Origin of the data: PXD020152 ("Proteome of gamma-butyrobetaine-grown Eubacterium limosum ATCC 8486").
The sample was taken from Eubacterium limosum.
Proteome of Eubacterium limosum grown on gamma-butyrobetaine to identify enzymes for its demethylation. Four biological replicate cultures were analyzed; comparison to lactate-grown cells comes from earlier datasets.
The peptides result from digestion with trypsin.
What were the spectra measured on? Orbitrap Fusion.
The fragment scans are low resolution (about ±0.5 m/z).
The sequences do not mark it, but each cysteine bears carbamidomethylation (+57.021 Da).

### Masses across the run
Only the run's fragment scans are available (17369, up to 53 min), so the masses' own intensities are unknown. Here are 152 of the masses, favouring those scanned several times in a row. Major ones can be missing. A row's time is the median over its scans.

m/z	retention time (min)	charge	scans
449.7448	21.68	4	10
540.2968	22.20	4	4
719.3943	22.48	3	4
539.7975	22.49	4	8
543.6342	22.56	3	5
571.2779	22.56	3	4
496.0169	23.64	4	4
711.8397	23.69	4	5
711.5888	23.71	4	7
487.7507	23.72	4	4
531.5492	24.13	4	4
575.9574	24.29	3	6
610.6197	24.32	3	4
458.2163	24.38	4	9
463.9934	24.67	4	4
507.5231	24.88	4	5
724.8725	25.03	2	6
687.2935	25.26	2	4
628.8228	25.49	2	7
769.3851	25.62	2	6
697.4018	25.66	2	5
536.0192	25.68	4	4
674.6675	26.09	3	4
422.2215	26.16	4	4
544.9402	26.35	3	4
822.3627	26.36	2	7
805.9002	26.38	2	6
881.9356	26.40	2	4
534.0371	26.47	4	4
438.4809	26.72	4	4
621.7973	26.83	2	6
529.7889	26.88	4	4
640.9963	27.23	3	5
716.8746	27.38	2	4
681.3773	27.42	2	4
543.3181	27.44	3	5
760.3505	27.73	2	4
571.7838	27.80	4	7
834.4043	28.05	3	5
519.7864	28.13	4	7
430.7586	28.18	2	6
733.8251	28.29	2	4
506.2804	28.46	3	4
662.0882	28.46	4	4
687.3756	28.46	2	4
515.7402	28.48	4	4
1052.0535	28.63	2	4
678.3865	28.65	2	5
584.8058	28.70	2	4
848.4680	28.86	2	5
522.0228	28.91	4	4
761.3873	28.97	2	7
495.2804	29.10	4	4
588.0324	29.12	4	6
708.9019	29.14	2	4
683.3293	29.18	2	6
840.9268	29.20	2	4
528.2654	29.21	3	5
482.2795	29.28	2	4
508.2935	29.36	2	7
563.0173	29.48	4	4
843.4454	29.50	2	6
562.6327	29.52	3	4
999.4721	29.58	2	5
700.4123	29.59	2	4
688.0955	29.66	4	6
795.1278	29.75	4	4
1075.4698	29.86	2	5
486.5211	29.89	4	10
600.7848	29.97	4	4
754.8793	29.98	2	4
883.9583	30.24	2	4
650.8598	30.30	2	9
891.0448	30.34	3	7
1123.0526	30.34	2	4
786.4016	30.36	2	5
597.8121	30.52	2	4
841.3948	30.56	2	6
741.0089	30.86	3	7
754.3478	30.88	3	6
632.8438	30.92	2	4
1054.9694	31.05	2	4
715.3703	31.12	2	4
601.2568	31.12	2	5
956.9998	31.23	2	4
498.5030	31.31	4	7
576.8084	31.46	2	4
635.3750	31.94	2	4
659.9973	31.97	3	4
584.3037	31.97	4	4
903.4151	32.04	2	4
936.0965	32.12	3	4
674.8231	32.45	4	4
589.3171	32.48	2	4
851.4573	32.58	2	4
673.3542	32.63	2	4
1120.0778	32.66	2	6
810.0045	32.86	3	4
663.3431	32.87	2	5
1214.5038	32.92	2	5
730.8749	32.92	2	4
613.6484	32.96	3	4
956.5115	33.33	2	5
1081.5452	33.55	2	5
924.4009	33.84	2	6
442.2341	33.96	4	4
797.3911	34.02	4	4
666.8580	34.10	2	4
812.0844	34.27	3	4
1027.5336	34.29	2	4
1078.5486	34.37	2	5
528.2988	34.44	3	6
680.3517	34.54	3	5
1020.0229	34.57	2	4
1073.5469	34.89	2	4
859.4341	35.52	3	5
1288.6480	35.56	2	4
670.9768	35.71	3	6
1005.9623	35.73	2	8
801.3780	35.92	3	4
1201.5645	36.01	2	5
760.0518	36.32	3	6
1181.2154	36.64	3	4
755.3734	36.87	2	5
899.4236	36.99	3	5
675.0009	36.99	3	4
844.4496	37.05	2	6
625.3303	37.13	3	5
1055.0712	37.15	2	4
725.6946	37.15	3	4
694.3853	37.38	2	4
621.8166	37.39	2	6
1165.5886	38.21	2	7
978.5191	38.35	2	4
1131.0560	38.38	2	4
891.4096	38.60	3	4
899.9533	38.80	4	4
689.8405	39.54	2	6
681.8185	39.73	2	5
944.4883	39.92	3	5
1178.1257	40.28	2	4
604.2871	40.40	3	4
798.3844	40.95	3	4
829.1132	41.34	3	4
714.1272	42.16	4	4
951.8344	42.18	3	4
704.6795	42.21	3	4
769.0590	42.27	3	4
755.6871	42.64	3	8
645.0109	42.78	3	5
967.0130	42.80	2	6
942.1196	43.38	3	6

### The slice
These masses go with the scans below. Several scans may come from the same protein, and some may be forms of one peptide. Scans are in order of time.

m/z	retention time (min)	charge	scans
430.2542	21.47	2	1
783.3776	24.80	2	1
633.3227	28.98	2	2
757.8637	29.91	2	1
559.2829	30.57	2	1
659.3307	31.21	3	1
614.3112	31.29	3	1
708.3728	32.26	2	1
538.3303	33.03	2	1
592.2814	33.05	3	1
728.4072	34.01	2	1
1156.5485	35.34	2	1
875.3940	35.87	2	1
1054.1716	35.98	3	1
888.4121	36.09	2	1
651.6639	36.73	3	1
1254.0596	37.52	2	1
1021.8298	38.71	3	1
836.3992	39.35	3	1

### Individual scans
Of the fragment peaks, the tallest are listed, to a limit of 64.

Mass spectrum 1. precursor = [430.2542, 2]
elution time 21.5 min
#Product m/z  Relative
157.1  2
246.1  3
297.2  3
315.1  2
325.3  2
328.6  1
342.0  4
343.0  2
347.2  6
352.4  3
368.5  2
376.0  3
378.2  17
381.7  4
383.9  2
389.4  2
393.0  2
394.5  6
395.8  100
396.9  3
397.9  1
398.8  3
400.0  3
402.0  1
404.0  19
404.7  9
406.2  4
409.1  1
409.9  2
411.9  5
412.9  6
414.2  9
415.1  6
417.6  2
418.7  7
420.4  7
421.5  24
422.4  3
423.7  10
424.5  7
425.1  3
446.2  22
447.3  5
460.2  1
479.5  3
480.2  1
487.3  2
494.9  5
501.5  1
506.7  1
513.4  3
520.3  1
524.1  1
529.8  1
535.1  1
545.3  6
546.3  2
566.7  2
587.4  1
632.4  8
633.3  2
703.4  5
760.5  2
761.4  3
What each peak is: 246.1 [y2]; 347.2 [y3]; 446.2 [y4]; 545.3 [y5]; 632.4 [y6]; 703.4 [y7]; 315.1 [b4]; 414.2 [b5]; 513.4 [b6]; 297.2 [b4-H2O]; 421.5 [prec-H2O^2]; 447.3 [y4 M+1]; 546.3 [y5 M+1]; 633.3 [y6 M+1]
Ranking:
  VGASVVTAR: 0.99
Protein: Flavodoxin family protein (B2M23_09710, A0AAC9QUH4)

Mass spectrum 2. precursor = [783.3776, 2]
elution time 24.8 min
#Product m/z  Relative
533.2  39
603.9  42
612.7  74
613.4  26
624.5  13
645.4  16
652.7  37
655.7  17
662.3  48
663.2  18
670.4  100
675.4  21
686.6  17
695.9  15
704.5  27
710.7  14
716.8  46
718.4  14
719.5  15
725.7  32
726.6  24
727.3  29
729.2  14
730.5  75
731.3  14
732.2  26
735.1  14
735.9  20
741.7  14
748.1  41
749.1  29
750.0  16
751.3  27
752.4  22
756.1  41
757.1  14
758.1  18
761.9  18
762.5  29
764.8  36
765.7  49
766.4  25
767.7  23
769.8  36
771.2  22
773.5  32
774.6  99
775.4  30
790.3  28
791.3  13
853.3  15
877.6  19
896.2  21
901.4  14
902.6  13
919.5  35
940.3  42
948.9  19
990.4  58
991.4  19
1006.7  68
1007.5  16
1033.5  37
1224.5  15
What each peak is: 533.2 [y4]; 662.3 [y5]; 790.3 [y6]; 919.5 [y7]; 990.4 [y8]; 1224.5 [y10]; 612.7 [y10^2]; 670.4 [y11^2]; 1033.5 [b9]; 901.4 [y7-H2O]; 774.6 [prec-H2O^2]; 663.2 [y5 M+1]; 791.3 [y6 M+1]; 991.4 [y8 M+1]
Ranking:
  LLDSFAEKENRED: 0.99
Protein: Uncharacterized protein (B2M23_19745, A0AAC9W4Z7)

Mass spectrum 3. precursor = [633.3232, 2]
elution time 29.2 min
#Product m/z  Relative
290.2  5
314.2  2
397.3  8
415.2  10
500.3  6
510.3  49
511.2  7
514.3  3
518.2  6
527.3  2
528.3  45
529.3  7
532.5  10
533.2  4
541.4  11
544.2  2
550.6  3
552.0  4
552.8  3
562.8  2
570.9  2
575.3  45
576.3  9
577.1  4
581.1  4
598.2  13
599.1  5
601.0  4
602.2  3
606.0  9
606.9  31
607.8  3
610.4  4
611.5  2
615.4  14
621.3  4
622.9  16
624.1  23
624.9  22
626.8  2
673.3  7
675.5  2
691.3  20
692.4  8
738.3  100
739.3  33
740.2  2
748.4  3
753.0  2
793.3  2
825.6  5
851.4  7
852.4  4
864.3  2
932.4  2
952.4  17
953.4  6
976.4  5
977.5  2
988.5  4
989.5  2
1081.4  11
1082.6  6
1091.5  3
What each peak is: 290.2 [y2]; 518.2 [y4]; 575.3 [y5]; 738.3 [y6]; 851.4 [y7]; 952.4 [y8]; 1081.4 [y9]; 541.4 [y9^2]; 598.2 [y10^2]; 314.2 [b3]; 415.2 [b4]; 528.3 [b5]; 691.3 [b6]; 748.4 [b7]; 1091.5 [b10]; 397.3 [b4-H2O]; 510.3 [b5-H2O]; 673.3 [b6-H2O]; 624.1 [prec-H2O^2]; 511.2 [b5-H2O M+1]; 529.3 [b5 M+1]; 576.3 [y5 M+1]; 692.4 [b6 M+1]; 739.3 [y6 M+1]; 852.4 [y7 M+1]; 953.4 [y8 M+1]; 1082.6 [y9 M+1]
Ranking:
  AIETIYGDIDR: 0.99
Protein: Cyclic-di-AMP phosphodiesterase (B2M23_03060, A0AAC9QRZ0)

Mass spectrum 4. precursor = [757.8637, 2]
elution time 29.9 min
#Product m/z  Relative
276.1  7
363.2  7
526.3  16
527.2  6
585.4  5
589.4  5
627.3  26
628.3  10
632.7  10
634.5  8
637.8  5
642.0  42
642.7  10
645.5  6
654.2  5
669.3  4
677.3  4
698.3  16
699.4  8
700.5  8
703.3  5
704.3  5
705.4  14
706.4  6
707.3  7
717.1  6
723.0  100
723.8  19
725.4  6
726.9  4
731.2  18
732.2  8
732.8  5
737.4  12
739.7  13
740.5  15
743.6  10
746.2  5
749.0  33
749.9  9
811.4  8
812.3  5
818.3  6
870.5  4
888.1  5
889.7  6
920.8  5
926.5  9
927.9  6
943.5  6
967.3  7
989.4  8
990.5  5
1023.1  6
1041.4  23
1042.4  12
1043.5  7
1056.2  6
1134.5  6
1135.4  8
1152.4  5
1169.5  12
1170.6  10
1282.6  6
What each peak is: 276.1 [y2]; 363.2 [y3]; 526.3 [y4]; 627.3 [y5]; 698.3 [y6]; 811.4 [y7]; 926.5 [y8]; 1041.4 [y9]; 1169.5 [y10]; 585.4 [y10^2]; 1282.6 [y11]; 642.0 [y11^2]; 589.4 [b5]; 704.3 [b6]; 989.4 [b9]; 870.5 [b8-H2O]; 1134.5 [b10-H2O]; 1135.4 [b10-NH3]; 749.0 [prec-H2O^2]; 527.2 [y4 M+1]; 628.3 [y5 M+1]; 699.4 [y6 M+1]; 990.5 [b9 M+1]; 1042.4 [y9 M+1]; 1170.6 [y10 M+1]
Ranking:
  TMLQDDLATYSTR: 0.99
Protein: Cyclic-di-AMP phosphodiesterase (B2M23_03060, A0AAC9QRZ0)

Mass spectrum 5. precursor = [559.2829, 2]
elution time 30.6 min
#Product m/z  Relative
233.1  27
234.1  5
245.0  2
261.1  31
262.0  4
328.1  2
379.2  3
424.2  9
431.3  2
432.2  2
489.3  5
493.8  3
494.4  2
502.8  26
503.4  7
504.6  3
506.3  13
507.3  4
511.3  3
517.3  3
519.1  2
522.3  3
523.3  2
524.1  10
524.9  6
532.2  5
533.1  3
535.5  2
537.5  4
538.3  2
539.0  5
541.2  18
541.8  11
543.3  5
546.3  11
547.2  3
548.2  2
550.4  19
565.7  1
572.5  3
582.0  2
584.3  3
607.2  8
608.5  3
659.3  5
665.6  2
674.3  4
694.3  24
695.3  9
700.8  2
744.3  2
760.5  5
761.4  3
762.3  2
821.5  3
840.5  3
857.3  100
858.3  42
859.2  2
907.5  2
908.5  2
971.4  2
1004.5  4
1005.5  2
What each peak is: 262.0 [y2]; 506.3 [y4]; 607.2 [y5]; 694.3 [y6]; 857.3 [y7]; 1004.5 [y8]; 502.8 [y8^2]; 261.1 [b2]; 424.2 [b3]; 511.3 [b4]; 971.4 [b8]; 489.3 [y4-NH3]; 233.1 [a2]; 550.4 [prec-H2O^2]; 507.3 [y4 M+1]; 695.3 [y6 M+1]; 858.3 [y7 M+1]; 1005.5 [y8 M+1]
Ranking:
  LFYSTPFDK: 0.99
Protein: Flavodoxin family protein (B2M23_09710, A0AAC9QUH4)

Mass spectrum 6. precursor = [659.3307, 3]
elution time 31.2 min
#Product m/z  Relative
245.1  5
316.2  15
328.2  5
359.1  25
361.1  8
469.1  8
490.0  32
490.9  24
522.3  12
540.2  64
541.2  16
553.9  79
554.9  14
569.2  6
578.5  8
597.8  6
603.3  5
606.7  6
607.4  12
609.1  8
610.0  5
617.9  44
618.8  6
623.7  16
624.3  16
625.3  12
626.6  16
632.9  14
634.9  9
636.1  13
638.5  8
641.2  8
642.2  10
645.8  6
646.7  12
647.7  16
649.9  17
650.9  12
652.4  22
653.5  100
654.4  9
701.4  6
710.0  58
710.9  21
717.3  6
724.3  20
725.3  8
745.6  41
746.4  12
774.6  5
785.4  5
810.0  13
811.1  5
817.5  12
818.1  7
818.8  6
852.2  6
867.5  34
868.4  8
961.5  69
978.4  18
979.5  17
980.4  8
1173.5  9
What each peak is: 361.1 [y2]; 603.3 [y4]; 978.4 [y7]; 553.9 [y8^2]; 617.9 [y9^2]; 710.0 [y11^2]; 745.6 [y12^2]; 810.0 [y13^2]; 867.5 [y14^2]; 961.5 [y7-NH3]; 469.1 [b4-H2O]; 724.3 [b7-H2O]; 490.0 [y7^2 or y3]; 540.2 [b5-H2O or y13^3]; 725.3 [b7-H2O M+1]
Ranking:
  EIDEALAQKPDYLEWR: 0.99
Protein: 3-dehydroquinate dehydratase (aroD, A0ABT5UUH1)

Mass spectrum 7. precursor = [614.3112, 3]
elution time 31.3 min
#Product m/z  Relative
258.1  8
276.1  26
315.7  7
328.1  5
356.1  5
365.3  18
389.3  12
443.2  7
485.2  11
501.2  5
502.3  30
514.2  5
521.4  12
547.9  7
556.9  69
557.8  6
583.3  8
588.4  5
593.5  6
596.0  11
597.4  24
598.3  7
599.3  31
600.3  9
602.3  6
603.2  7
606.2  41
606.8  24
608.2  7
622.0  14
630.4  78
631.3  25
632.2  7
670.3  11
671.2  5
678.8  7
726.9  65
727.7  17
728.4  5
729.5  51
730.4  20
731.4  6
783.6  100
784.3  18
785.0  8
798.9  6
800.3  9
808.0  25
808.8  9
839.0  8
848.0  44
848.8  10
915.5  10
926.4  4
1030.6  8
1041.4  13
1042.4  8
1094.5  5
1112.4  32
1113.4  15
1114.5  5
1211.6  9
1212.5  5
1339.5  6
What each peak is: 276.1 [y2]; 389.3 [y3]; 502.3 [y4]; 630.4 [y5]; 315.7 [y5^2]; 729.5 [y6]; 365.3 [y6^2]; 800.3 [y7]; 915.5 [y8]; 1030.6 [y9]; 622.0 [y11^2]; 678.8 [y12^2]; 808.0 [y14^2]; 356.1 [b3]; 485.2 [b4]; 599.3 [b5]; 926.4 [b8]; 1041.4 [b9]; 521.4 [b9^2]; 1112.4 [b10]; 556.9 [b10^2]; 1211.6 [b11]; 606.2 [b11^2]; 1339.5 [b12]; 726.9 [b13^2]; 783.6 [b14^2]; 848.0 [b15^2]; 258.1 [y2-H2O]; 798.9 [y14-H2O^2]; 1094.5 [b10-H2O]; 547.9 [b10-H2O^2]; 597.4 [b11-H2O^2]; 839.0 [b15-H2O^2]; 600.3 [b5 M+1]; 631.3 [y5 M+1]; 730.4 [y6 M+1]; 1042.4 [b9 M+1]; 1113.4 [b10 M+1]; 1212.5 [b11 M+1]
Ranking:
  LIEENPDDDAVQILEK: 0.99
Protein: Uncharacterized protein (B2M23_19745, A0AAC9W4Z7)

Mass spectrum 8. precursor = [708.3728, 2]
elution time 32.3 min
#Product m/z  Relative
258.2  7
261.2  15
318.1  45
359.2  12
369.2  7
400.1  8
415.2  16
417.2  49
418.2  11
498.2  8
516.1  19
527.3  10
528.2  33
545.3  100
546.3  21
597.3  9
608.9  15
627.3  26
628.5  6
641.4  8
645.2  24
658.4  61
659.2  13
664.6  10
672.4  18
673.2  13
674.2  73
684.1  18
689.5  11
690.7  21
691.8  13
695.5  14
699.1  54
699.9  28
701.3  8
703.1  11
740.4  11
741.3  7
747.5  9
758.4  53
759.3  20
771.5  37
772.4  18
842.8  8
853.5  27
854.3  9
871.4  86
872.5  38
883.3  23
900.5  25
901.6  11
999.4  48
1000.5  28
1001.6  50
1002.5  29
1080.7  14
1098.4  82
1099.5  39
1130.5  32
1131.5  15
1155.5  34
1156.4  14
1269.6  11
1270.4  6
What each peak is: 261.2 [y2]; 318.1 [y3]; 417.2 [y4]; 545.3 [y5]; 658.4 [y6]; 771.5 [y7]; 900.5 [y8]; 1001.6 [y9]; 1130.5 [y10]; 415.2 [b4]; 516.1 [b5]; 645.2 [b6]; 758.4 [b7]; 871.4 [b8]; 999.4 [b9]; 1098.4 [b10]; 1155.5 [b11]; 1269.6 [b12]; 527.3 [y5-H2O]; 528.2 [y5-NH3]; 498.2 [b5-H2O]; 740.4 [b7-H2O]; 258.2 [a3]; 699.1 [prec-H2O^2]; 418.2 [y4 M+1]; 546.3 [y5 M+1]; 659.2 [y6 M+1]; 759.3 [b7 M+1]; 772.4 [y7 M+1]; 872.5 [b8 M+1]; 901.6 [y8 M+1]; 1000.5 [b9 M+1]; 1002.5 [y9 M+1]; 1099.5 [b10 M+1]; 1131.5 [y10 M+1]; 1156.4 [b11 M+1]; 1270.4 [b12 M+1]
Ranking:
  N[+0.9840]GIETELIQVGNK: 0.98
Protein: Flavodoxin family protein (B2M23_09710, A0AAC9QUH4)

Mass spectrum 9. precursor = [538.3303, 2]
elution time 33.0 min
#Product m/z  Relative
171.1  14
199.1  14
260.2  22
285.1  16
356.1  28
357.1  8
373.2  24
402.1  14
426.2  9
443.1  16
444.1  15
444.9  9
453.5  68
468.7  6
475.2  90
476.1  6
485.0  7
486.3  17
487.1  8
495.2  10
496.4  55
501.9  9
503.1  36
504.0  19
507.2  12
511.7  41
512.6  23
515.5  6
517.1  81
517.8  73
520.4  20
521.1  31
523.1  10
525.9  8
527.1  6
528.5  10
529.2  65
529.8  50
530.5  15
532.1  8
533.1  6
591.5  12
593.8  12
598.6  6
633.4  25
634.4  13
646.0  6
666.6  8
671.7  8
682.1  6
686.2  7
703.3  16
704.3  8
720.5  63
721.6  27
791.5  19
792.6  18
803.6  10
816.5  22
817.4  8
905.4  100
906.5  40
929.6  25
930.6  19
What each peak is: 260.2 [y2]; 373.2 [y3]; 486.3 [y4]; 633.4 [y5]; 720.5 [y6]; 791.5 [y7]; 905.4 [y8]; 453.5 [y8^2]; 171.1 [b2]; 285.1 [b3]; 356.1 [b4]; 443.1 [b5]; 703.3 [b7]; 816.5 [b8]; 929.6 [b9]; 426.2 [b5-NH3]; 686.2 [b7-NH3]; 529.2 [prec-H2O^2]; 357.1 [b4 M+1]; 634.4 [y5 M+1]; 704.3 [b7 M+1]; 721.6 [y6 M+1]; 817.4 [b8 M+1]; 906.5 [y8 M+1]
Ranking:
  GINASFIILK: 0.50
  GINASFILLK: 0.50
I/L variants: identical fragment masses.
Protein: Cyclic-di-AMP phosphodiesterase (B2M23_03060, A0AAC9QRZ0)

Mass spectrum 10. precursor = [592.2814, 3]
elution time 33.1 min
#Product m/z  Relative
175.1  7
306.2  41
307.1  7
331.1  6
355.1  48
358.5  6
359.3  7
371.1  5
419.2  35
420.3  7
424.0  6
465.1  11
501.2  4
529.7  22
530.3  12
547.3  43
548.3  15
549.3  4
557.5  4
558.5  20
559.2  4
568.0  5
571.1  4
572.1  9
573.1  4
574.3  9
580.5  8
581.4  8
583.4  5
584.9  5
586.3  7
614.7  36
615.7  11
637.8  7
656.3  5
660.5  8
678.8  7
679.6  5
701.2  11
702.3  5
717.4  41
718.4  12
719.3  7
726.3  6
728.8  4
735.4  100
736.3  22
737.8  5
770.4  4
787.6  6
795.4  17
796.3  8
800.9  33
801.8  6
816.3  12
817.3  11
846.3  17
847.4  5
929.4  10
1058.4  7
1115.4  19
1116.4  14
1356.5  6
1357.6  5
What each peak is: 175.1 [y1]; 306.2 [y2]; 419.2 [y3]; 547.3 [y4]; 660.5 [y5]; 717.4 [y6]; 359.3 [y6^2]; 846.3 [y7]; 637.8 [y11^2]; 737.8 [y13^2]; 795.4 [y14^2]; 501.2 [b5]; 572.1 [b6]; 701.2 [b7]; 816.3 [b8]; 929.4 [b9]; 465.1 [b9^2]; 1058.4 [b10]; 529.7 [b10^2]; 1115.4 [b11]; 558.5 [b11^2]; 614.7 [b12^2]; 1356.5 [b13]; 678.8 [b13^2]; 735.4 [b14^2]; 800.9 [b15^2]; 728.8 [y13-H2O^2]; 726.3 [b14-H2O^2]; 586.3 [prec-H2O^3]; 420.3 [y3 M+1]; 548.3 [y4 M+1]; 573.1 [b6 M+1]; 702.3 [b7 M+1]; 718.4 [y6 M+1]; 847.4 [y7 M+1]; 1116.4 [b11 M+1]; 1357.6 [b13 M+1]
Ranking:
  NADEAAEDLEGLQIMR: 0.99
Protein: Flavodoxin family protein (B2M23_09710, A0AAC9QUH4)

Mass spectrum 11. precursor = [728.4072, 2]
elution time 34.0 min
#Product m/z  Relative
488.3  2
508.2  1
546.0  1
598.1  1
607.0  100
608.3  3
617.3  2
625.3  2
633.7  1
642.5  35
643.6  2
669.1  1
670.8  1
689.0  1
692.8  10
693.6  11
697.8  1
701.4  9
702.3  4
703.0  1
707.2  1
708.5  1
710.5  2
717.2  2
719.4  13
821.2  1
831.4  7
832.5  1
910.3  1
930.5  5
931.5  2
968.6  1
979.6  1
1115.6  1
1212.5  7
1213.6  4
What each peak is: 488.3 [y4]; 617.3 [y5]; 831.4 [y7]; 930.5 [y8]; 1212.5 [y11]; 607.0 [y11^2]; 642.5 [y12^2]; 692.8 [y13^2]; 625.3 [b7]; 608.3 [b7-NH3]; 719.4 [prec-H2O^2]; 832.5 [y7 M+1]; 931.5 [y8 M+1]; 1213.6 [y11 M+1]
Ranking:
  ATAPGQVTLEDILK: 0.99
Protein: 3-dehydroquinate dehydratase (aroD, A0ABT5UUH1)

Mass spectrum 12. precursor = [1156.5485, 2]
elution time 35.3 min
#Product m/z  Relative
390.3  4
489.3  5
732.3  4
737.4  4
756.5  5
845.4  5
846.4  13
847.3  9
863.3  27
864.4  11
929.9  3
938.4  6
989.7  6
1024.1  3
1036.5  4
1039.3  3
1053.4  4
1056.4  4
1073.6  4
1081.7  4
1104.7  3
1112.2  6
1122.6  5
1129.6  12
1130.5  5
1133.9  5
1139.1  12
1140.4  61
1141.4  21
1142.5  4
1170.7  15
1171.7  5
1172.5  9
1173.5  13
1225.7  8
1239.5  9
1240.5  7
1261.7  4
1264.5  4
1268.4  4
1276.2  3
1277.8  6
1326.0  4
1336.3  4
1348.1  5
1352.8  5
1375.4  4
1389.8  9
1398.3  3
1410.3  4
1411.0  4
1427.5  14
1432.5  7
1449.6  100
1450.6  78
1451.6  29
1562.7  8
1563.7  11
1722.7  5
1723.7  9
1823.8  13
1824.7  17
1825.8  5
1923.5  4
What each peak is: 938.4 [y7]; 1053.4 [y8]; 1140.4 [y9]; 1239.5 [y10]; 1449.6 [y12]; 1562.7 [y13]; 1722.7 [y14]; 1823.8 [y15]; 390.3 [b3]; 489.3 [b4]; 863.3 [b7]; 1073.6 [b9]; 1172.5 [b10]; 1036.5 [y8-NH3]; 732.3 [b6-H2O]; 845.4 [b7-H2O]; 846.4 [b7-NH3]; 1056.4 [b9-NH3]; 864.4 [b7 M+1]; 1141.4 [y9 M+1]; 1240.5 [y10 M+1]; 1450.6 [y12 M+1]; 1824.7 [y15 M+1]
Ranking:
  NQFVTCIPLVSDNEEDLYR: 0.99
Protein: 3-dehydroquinate dehydratase (aroD, A0ABT5UUH1)

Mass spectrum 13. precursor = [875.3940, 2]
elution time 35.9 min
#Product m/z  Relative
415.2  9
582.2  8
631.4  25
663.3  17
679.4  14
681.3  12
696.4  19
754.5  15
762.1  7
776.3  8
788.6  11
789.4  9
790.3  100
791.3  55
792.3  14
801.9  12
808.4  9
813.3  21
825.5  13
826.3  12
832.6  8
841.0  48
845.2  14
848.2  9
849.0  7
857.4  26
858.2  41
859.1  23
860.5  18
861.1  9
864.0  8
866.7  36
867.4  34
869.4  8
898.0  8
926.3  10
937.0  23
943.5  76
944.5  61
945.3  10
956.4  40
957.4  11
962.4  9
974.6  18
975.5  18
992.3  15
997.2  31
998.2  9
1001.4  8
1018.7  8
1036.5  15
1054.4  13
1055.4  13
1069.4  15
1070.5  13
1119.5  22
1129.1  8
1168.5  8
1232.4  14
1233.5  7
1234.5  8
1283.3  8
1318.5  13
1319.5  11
What each peak is: 582.2 [y4]; 696.4 [y5]; 825.5 [y6]; 956.4 [y7]; 1069.4 [y8]; 1232.4 [y9]; 754.5 [y11^2]; 681.3 [b5]; 1054.4 [b8]; 1168.5 [b9]; 1283.3 [b10]; 679.4 [y5-NH3]; 808.4 [y6-NH3]; 663.3 [b5-H2O]; 1036.5 [b8-H2O]; 866.7 [prec-H2O^2]; 957.4 [y7 M+1]; 1070.5 [y8 M+1]; 1233.5 [y9 M+1]
Ranking:
  ELFQYLMENDEYR: 0.99
Protein: Cyclic-di-AMP phosphodiesterase (B2M23_03060, A0AAC9QRZ0)

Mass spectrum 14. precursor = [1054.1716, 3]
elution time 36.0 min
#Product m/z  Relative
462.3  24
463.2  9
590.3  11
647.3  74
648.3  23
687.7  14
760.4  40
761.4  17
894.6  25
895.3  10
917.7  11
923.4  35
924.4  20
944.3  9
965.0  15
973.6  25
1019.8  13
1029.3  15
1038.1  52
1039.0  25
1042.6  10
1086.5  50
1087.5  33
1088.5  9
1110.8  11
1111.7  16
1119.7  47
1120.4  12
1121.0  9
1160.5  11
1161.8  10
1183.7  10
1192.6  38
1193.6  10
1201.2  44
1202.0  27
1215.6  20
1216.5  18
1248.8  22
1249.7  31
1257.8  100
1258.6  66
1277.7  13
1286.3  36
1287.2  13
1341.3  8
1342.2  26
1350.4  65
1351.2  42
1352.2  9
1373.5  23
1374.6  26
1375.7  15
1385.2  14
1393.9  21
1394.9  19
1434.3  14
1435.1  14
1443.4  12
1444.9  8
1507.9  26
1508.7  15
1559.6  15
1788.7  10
What each peak is: 462.3 [y4]; 590.3 [y5]; 647.3 [y6]; 760.4 [y7]; 923.4 [y8]; 1086.5 [y9]; 1215.6 [y10]; 894.6 [y15^2]; 1160.5 [b10]; 1373.5 [b12]; 973.6 [b17^2]; 1038.1 [b18^2]; 1119.7 [b19^2]; 1201.2 [b20^2]; 1257.8 [b21^2]; 1286.3 [b22^2]; 1350.4 [b23^2]; 1393.9 [b24^2]; 1443.4 [b25^2]; 1507.9 [b26^2]; 1248.8 [b21-H2O^2]; 1341.3 [b23-H2O^2]; 1434.3 [b25-H2O^2]; 463.2 [y4 M+1]; 648.3 [y6 M+1]; 761.4 [y7 M+1]; 924.4 [y8 M+1]; 1087.5 [y9 M+1]; 1216.5 [y10 M+1]
Ranking:
  LAEIARDEDFNVTQDDLEYYIGQSVEK: 0.99
Protein: Uncharacterized protein (B2M23_19745, A0AAC9W4Z7)

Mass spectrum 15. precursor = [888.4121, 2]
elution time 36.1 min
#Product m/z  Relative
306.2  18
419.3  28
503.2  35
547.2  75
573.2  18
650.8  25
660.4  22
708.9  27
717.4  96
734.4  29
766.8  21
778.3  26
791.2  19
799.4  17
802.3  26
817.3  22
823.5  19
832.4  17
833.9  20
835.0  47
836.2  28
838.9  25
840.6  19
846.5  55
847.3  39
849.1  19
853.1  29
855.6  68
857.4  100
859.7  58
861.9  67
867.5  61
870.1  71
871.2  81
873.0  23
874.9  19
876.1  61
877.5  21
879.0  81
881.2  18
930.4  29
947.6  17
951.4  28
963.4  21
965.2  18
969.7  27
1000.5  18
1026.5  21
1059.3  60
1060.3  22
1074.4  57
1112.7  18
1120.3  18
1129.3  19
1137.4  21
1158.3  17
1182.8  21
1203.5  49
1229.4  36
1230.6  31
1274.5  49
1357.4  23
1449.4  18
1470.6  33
Against scan 10, the neutral mass is about 0.99 Da heavier. The peaks in common include that scan's y2, y3, y4, y5, y6 and y7.
What each peak is: 306.2 [y2]; 419.3 [y3]; 547.2 [y4]; 660.4 [y5]; 717.4 [y6]; 846.5 [y7]; 1074.4 [y9]; 1203.5 [y10]; 1274.5 [y11]; 573.2 [b6]; 817.3 [b8]; 930.4 [b9]; 1059.3 [b10]; 1229.4 [b12]; 1357.4 [b13]; 1470.6 [b14]; 879.0 [prec-H2O^2]; 1060.3 [b10 M+1]
Ranking:
  N[+0.9840]ADEAAEDLEGLQIMR: 0.95
Protein: Flavodoxin family protein (B2M23_09710, A0AAC9QUH4)

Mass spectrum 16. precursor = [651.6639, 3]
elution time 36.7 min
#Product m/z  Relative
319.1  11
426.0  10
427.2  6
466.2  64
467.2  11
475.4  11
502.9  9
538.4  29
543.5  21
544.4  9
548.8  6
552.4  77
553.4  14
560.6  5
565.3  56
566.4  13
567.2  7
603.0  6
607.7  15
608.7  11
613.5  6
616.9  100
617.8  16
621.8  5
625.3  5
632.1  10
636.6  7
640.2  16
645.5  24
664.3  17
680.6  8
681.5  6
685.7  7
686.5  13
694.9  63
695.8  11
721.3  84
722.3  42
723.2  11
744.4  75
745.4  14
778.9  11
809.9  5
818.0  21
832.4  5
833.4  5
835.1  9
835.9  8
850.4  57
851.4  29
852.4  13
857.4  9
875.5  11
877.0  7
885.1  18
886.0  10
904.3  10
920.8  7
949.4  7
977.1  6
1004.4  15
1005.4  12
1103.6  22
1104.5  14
What each peak is: 319.1 [y3]; 466.2 [y4]; 565.3 [y5]; 664.3 [y6]; 721.3 [y7]; 850.4 [y8]; 426.0 [y8^2]; 949.4 [y9]; 475.4 [y9^2]; 548.8 [y10^2]; 885.1 [y15^2]; 427.2 [b4]; 857.4 [b7]; 1004.4 [b8]; 502.9 [b8^2]; 1103.6 [b9]; 552.4 [b9^2]; 616.9 [b10^2]; 645.5 [b11^2]; 694.9 [b12^2]; 744.4 [b13^2]; 818.0 [b14^2]; 875.5 [b15^2]; 832.4 [y8-H2O]; 607.7 [b10-H2O^2]; 467.2 [y4 M+1]; 566.4 [y5 M+1]; 722.3 [y7 M+1]; 851.4 [y8 M+1]; 1005.4 [b8 M+1]; 1104.5 [b9 M+1]
Ranking:
  IANKWDEFVEGVVFDGK: 0.99
Protein: Uncharacterized protein (B2M23_19745, A0AAC9W4Z7)

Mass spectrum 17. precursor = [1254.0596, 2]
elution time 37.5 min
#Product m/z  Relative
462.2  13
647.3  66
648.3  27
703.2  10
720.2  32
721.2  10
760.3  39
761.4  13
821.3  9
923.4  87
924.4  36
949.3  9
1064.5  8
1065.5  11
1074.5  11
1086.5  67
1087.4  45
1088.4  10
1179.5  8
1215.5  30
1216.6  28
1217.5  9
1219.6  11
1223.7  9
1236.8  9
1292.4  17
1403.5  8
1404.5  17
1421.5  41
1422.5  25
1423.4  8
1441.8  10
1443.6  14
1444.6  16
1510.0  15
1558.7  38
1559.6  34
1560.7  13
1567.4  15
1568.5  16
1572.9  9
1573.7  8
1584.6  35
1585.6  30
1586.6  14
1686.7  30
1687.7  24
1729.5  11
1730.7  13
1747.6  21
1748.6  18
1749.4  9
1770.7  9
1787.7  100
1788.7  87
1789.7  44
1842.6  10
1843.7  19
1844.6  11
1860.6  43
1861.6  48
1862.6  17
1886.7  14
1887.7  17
Compared with scan 14, this peptide measures about 653.39 Da lighter. Recurring here: that scan's y4, y6, y7, y8, y9 and y10. Shifted by that mass: scan 14's b12 to 720.2 (b6 here).
What each peak is: 462.2 [y4]; 647.3 [y6]; 760.3 [y7]; 923.4 [y8]; 1086.5 [y9]; 1215.5 [y10]; 1443.6 [y12]; 1558.7 [y13]; 1686.7 [y14]; 1787.7 [y15]; 1886.7 [y16]; 1074.5 [y18^2]; 720.2 [b6]; 821.3 [b7]; 949.3 [b8]; 1064.5 [b9]; 1179.5 [b10]; 1292.4 [b11]; 1421.5 [b12]; 1584.6 [b13]; 1747.6 [b14]; 1860.6 [b15]; 1770.7 [y15-NH3]; 1065.5 [y18-H2O^2]; 703.2 [b6-NH3]; 1403.5 [b12-H2O]; 1404.5 [b12-NH3]; 1729.5 [b14-H2O]; 1730.7 [b14-NH3]; 1842.6 [b15-H2O]; 1843.7 [b15-NH3]; 648.3 [y6 M+1]; 721.2 [b6 M+1]; 761.4 [y7 M+1]; 924.4 [y8 M+1]; 1087.4 [y9 M+1]; 1216.6 [y10 M+1]; 1422.5 [b12 M+1]; 1559.6 [y13 M+1]; 1585.6 [b13 M+1]; 1687.7 [y14 M+1]; 1748.6 [b14 M+1]; 1788.7 [y15 M+1]; 1844.6 [b15-NH3 M+1]; 1861.6 [b15 M+1]; 1887.7 [y16 M+1]
Ranking:
  DEDFNVTQDDLEYYIGQSVEK: 0.99
Protein: Uncharacterized protein (B2M23_19745, A0AAC9W4Z7)

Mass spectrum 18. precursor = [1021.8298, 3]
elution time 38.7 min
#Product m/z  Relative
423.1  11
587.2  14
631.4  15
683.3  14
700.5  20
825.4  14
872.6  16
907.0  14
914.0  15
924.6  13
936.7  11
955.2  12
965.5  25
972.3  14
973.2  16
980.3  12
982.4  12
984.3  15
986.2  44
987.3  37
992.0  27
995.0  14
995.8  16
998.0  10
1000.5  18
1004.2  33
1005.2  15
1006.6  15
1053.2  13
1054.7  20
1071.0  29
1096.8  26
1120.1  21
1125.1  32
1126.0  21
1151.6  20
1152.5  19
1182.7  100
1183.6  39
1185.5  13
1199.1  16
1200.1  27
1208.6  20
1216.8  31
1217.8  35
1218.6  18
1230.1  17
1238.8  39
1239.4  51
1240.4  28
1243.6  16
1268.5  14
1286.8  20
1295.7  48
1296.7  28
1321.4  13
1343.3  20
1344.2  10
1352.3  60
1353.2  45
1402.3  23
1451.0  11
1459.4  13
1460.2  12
What each peak is: 423.1 [y3]; 825.4 [y7]; 924.6 [y8]; 1004.2 [y19^2]; 1053.2 [y20^2]; 1096.8 [y21^2]; 1125.1 [y22^2]; 1182.7 [y23^2]; 1239.4 [y24^2]; 1295.7 [y25^2]; 1352.3 [y26^2]; 587.2 [b5]; 700.5 [b6]; 872.6 [b8]; 914.0 [b18^2]; 1071.0 [b21^2]; 1120.1 [b22^2]; 1185.5 [b23^2]; 1243.6 [b24^2]; 1321.4 [b26^2]; 1459.4 [b28^2]; 683.3 [b6-NH3]
Ranking:
  M[+15.9949]NVLLLN[+0.9840]GSPHPSGAGYTALEVMDGVFEK: 0.85
Protein: Flavodoxin family protein (B2M23_09710, A0AAC9QUH4)

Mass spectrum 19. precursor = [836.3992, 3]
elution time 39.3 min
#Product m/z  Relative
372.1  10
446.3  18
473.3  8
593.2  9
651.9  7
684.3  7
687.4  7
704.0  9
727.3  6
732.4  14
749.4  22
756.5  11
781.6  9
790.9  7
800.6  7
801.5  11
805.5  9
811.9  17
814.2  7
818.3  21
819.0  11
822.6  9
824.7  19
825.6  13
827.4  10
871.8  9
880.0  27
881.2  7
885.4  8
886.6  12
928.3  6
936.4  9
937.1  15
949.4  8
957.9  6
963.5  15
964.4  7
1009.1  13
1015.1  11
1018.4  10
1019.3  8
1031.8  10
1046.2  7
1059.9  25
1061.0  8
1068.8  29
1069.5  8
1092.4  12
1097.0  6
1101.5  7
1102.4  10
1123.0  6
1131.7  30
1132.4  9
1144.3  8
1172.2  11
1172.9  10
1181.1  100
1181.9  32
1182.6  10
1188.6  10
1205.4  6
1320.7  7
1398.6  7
What each peak is: 446.3 [y4]; 756.5 [y6]; 885.4 [y7]; 1101.5 [y9]; 1188.6 [y10]; 822.6 [y14^2]; 880.0 [y15^2]; 936.4 [y16^2]; 1018.4 [y17^2]; 1068.8 [y18^2]; 372.1 [b4]; 473.3 [b5]; 749.4 [b7]; 963.5 [b9]; 704.0 [b13^2]; 811.9 [b15^2]; 957.9 [b17^2]; 1031.8 [b18^2]; 1131.7 [b20^2]; 1181.1 [b21^2]; 1009.1 [y17-H2O^2]; 732.4 [b7-NH3]; 1172.2 [b21-H2O^2]; 964.4 [b9 M+1]
Ranking:
  SNAVTYIDVELNSSEEYFEAVK: 0.99
Protein: 3-dehydroquinate dehydratase (aroD, A0ABT5UUH1)

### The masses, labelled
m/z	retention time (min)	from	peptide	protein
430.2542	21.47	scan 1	VGASVVTAR	Flavodoxin family protein (A0AAC9QUH4)
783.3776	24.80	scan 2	LLDSFAEKENRED	Uncharacterized protein (A0AAC9W4Z7)
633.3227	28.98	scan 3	AIETIYGDIDR	Cyclic-di-AMP phosphodiesterase (A0AAC9QRZ0)
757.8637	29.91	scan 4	TMLQDDLATYSTR	Cyclic-di-AMP phosphodiesterase (A0AAC9QRZ0)
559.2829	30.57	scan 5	LFYSTPFDK	Flavodoxin family protein (A0AAC9QUH4)
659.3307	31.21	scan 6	EIDEALAQKPDYLEWR	aroD
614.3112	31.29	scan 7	LIEENPDDDAVQILEK	Uncharacterized protein (A0AAC9W4Z7)
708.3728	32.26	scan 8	N[+0.9840]GIETELIQVGNK	Flavodoxin family protein (A0AAC9QUH4)
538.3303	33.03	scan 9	GINASFIILK (I or L uncertain)	Cyclic-di-AMP phosphodiesterase (A0AAC9QRZ0)
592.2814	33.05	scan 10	NADEAAEDLEGLQIMR	Flavodoxin family protein (A0AAC9QUH4)
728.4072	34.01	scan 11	ATAPGQVTLEDILK	aroD
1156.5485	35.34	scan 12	NQFVTCIPLVSDNEEDLYR	aroD
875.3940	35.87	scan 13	ELFQYLMENDEYR	Cyclic-di-AMP phosphodiesterase (A0AAC9QRZ0)
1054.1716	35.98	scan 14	LAEIARDEDFNVTQDDLEYYIGQSVEK	Uncharacterized protein (A0AAC9W4Z7)
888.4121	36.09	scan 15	N[+0.9840]ADEAAEDLEGLQIMR	Flavodoxin family protein (A0AAC9QUH4)
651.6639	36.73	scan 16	IANKWDEFVEGVVFDGK	Uncharacterized protein (A0AAC9W4Z7)
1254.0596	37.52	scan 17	DEDFNVTQDDLEYYIGQSVEK	Uncharacterized protein (A0AAC9W4Z7)
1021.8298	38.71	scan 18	M[+15.9949]NVLLLN[+0.9840]GSPHPSGAGYTALEVMDGVFEK	Flavodoxin family protein (A0AAC9QUH4)
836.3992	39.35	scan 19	SNAVTYIDVELNSSEEYFEAVK	aroD

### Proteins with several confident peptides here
- Scans 1, 5, 8, 10, 15 and 18: 5 peptides of Flavodoxin family protein (B2M23_09710, A0AAC9QUH4). These scans cover residues 1-42, 100-108, 112-120 and 155-170 of its 205 residues.
- Scans 2, 7, 14, 16 and 17: 5 peptides of Uncharacterized protein (B2M23_19745, A0AAC9W4Z7). These scans cover residues 91-107 and 124-179 of its 179 residues.
- Scans 3, 4, 9 and 13: 4 peptides of Cyclic-di-AMP phosphodiesterase (B2M23_03060, A0AAC9QRZ0). These scans cover residues 58-68, 387-399, 532-544 and 586-595 of its 659 residues.
- Scans 6, 11, 12 and 19: 4 peptides of 3-dehydroquinate dehydratase (aroD, A0ABT5UUH1). These scans cover residues 5-39, 95-116 and 218-231 of its 238 residues.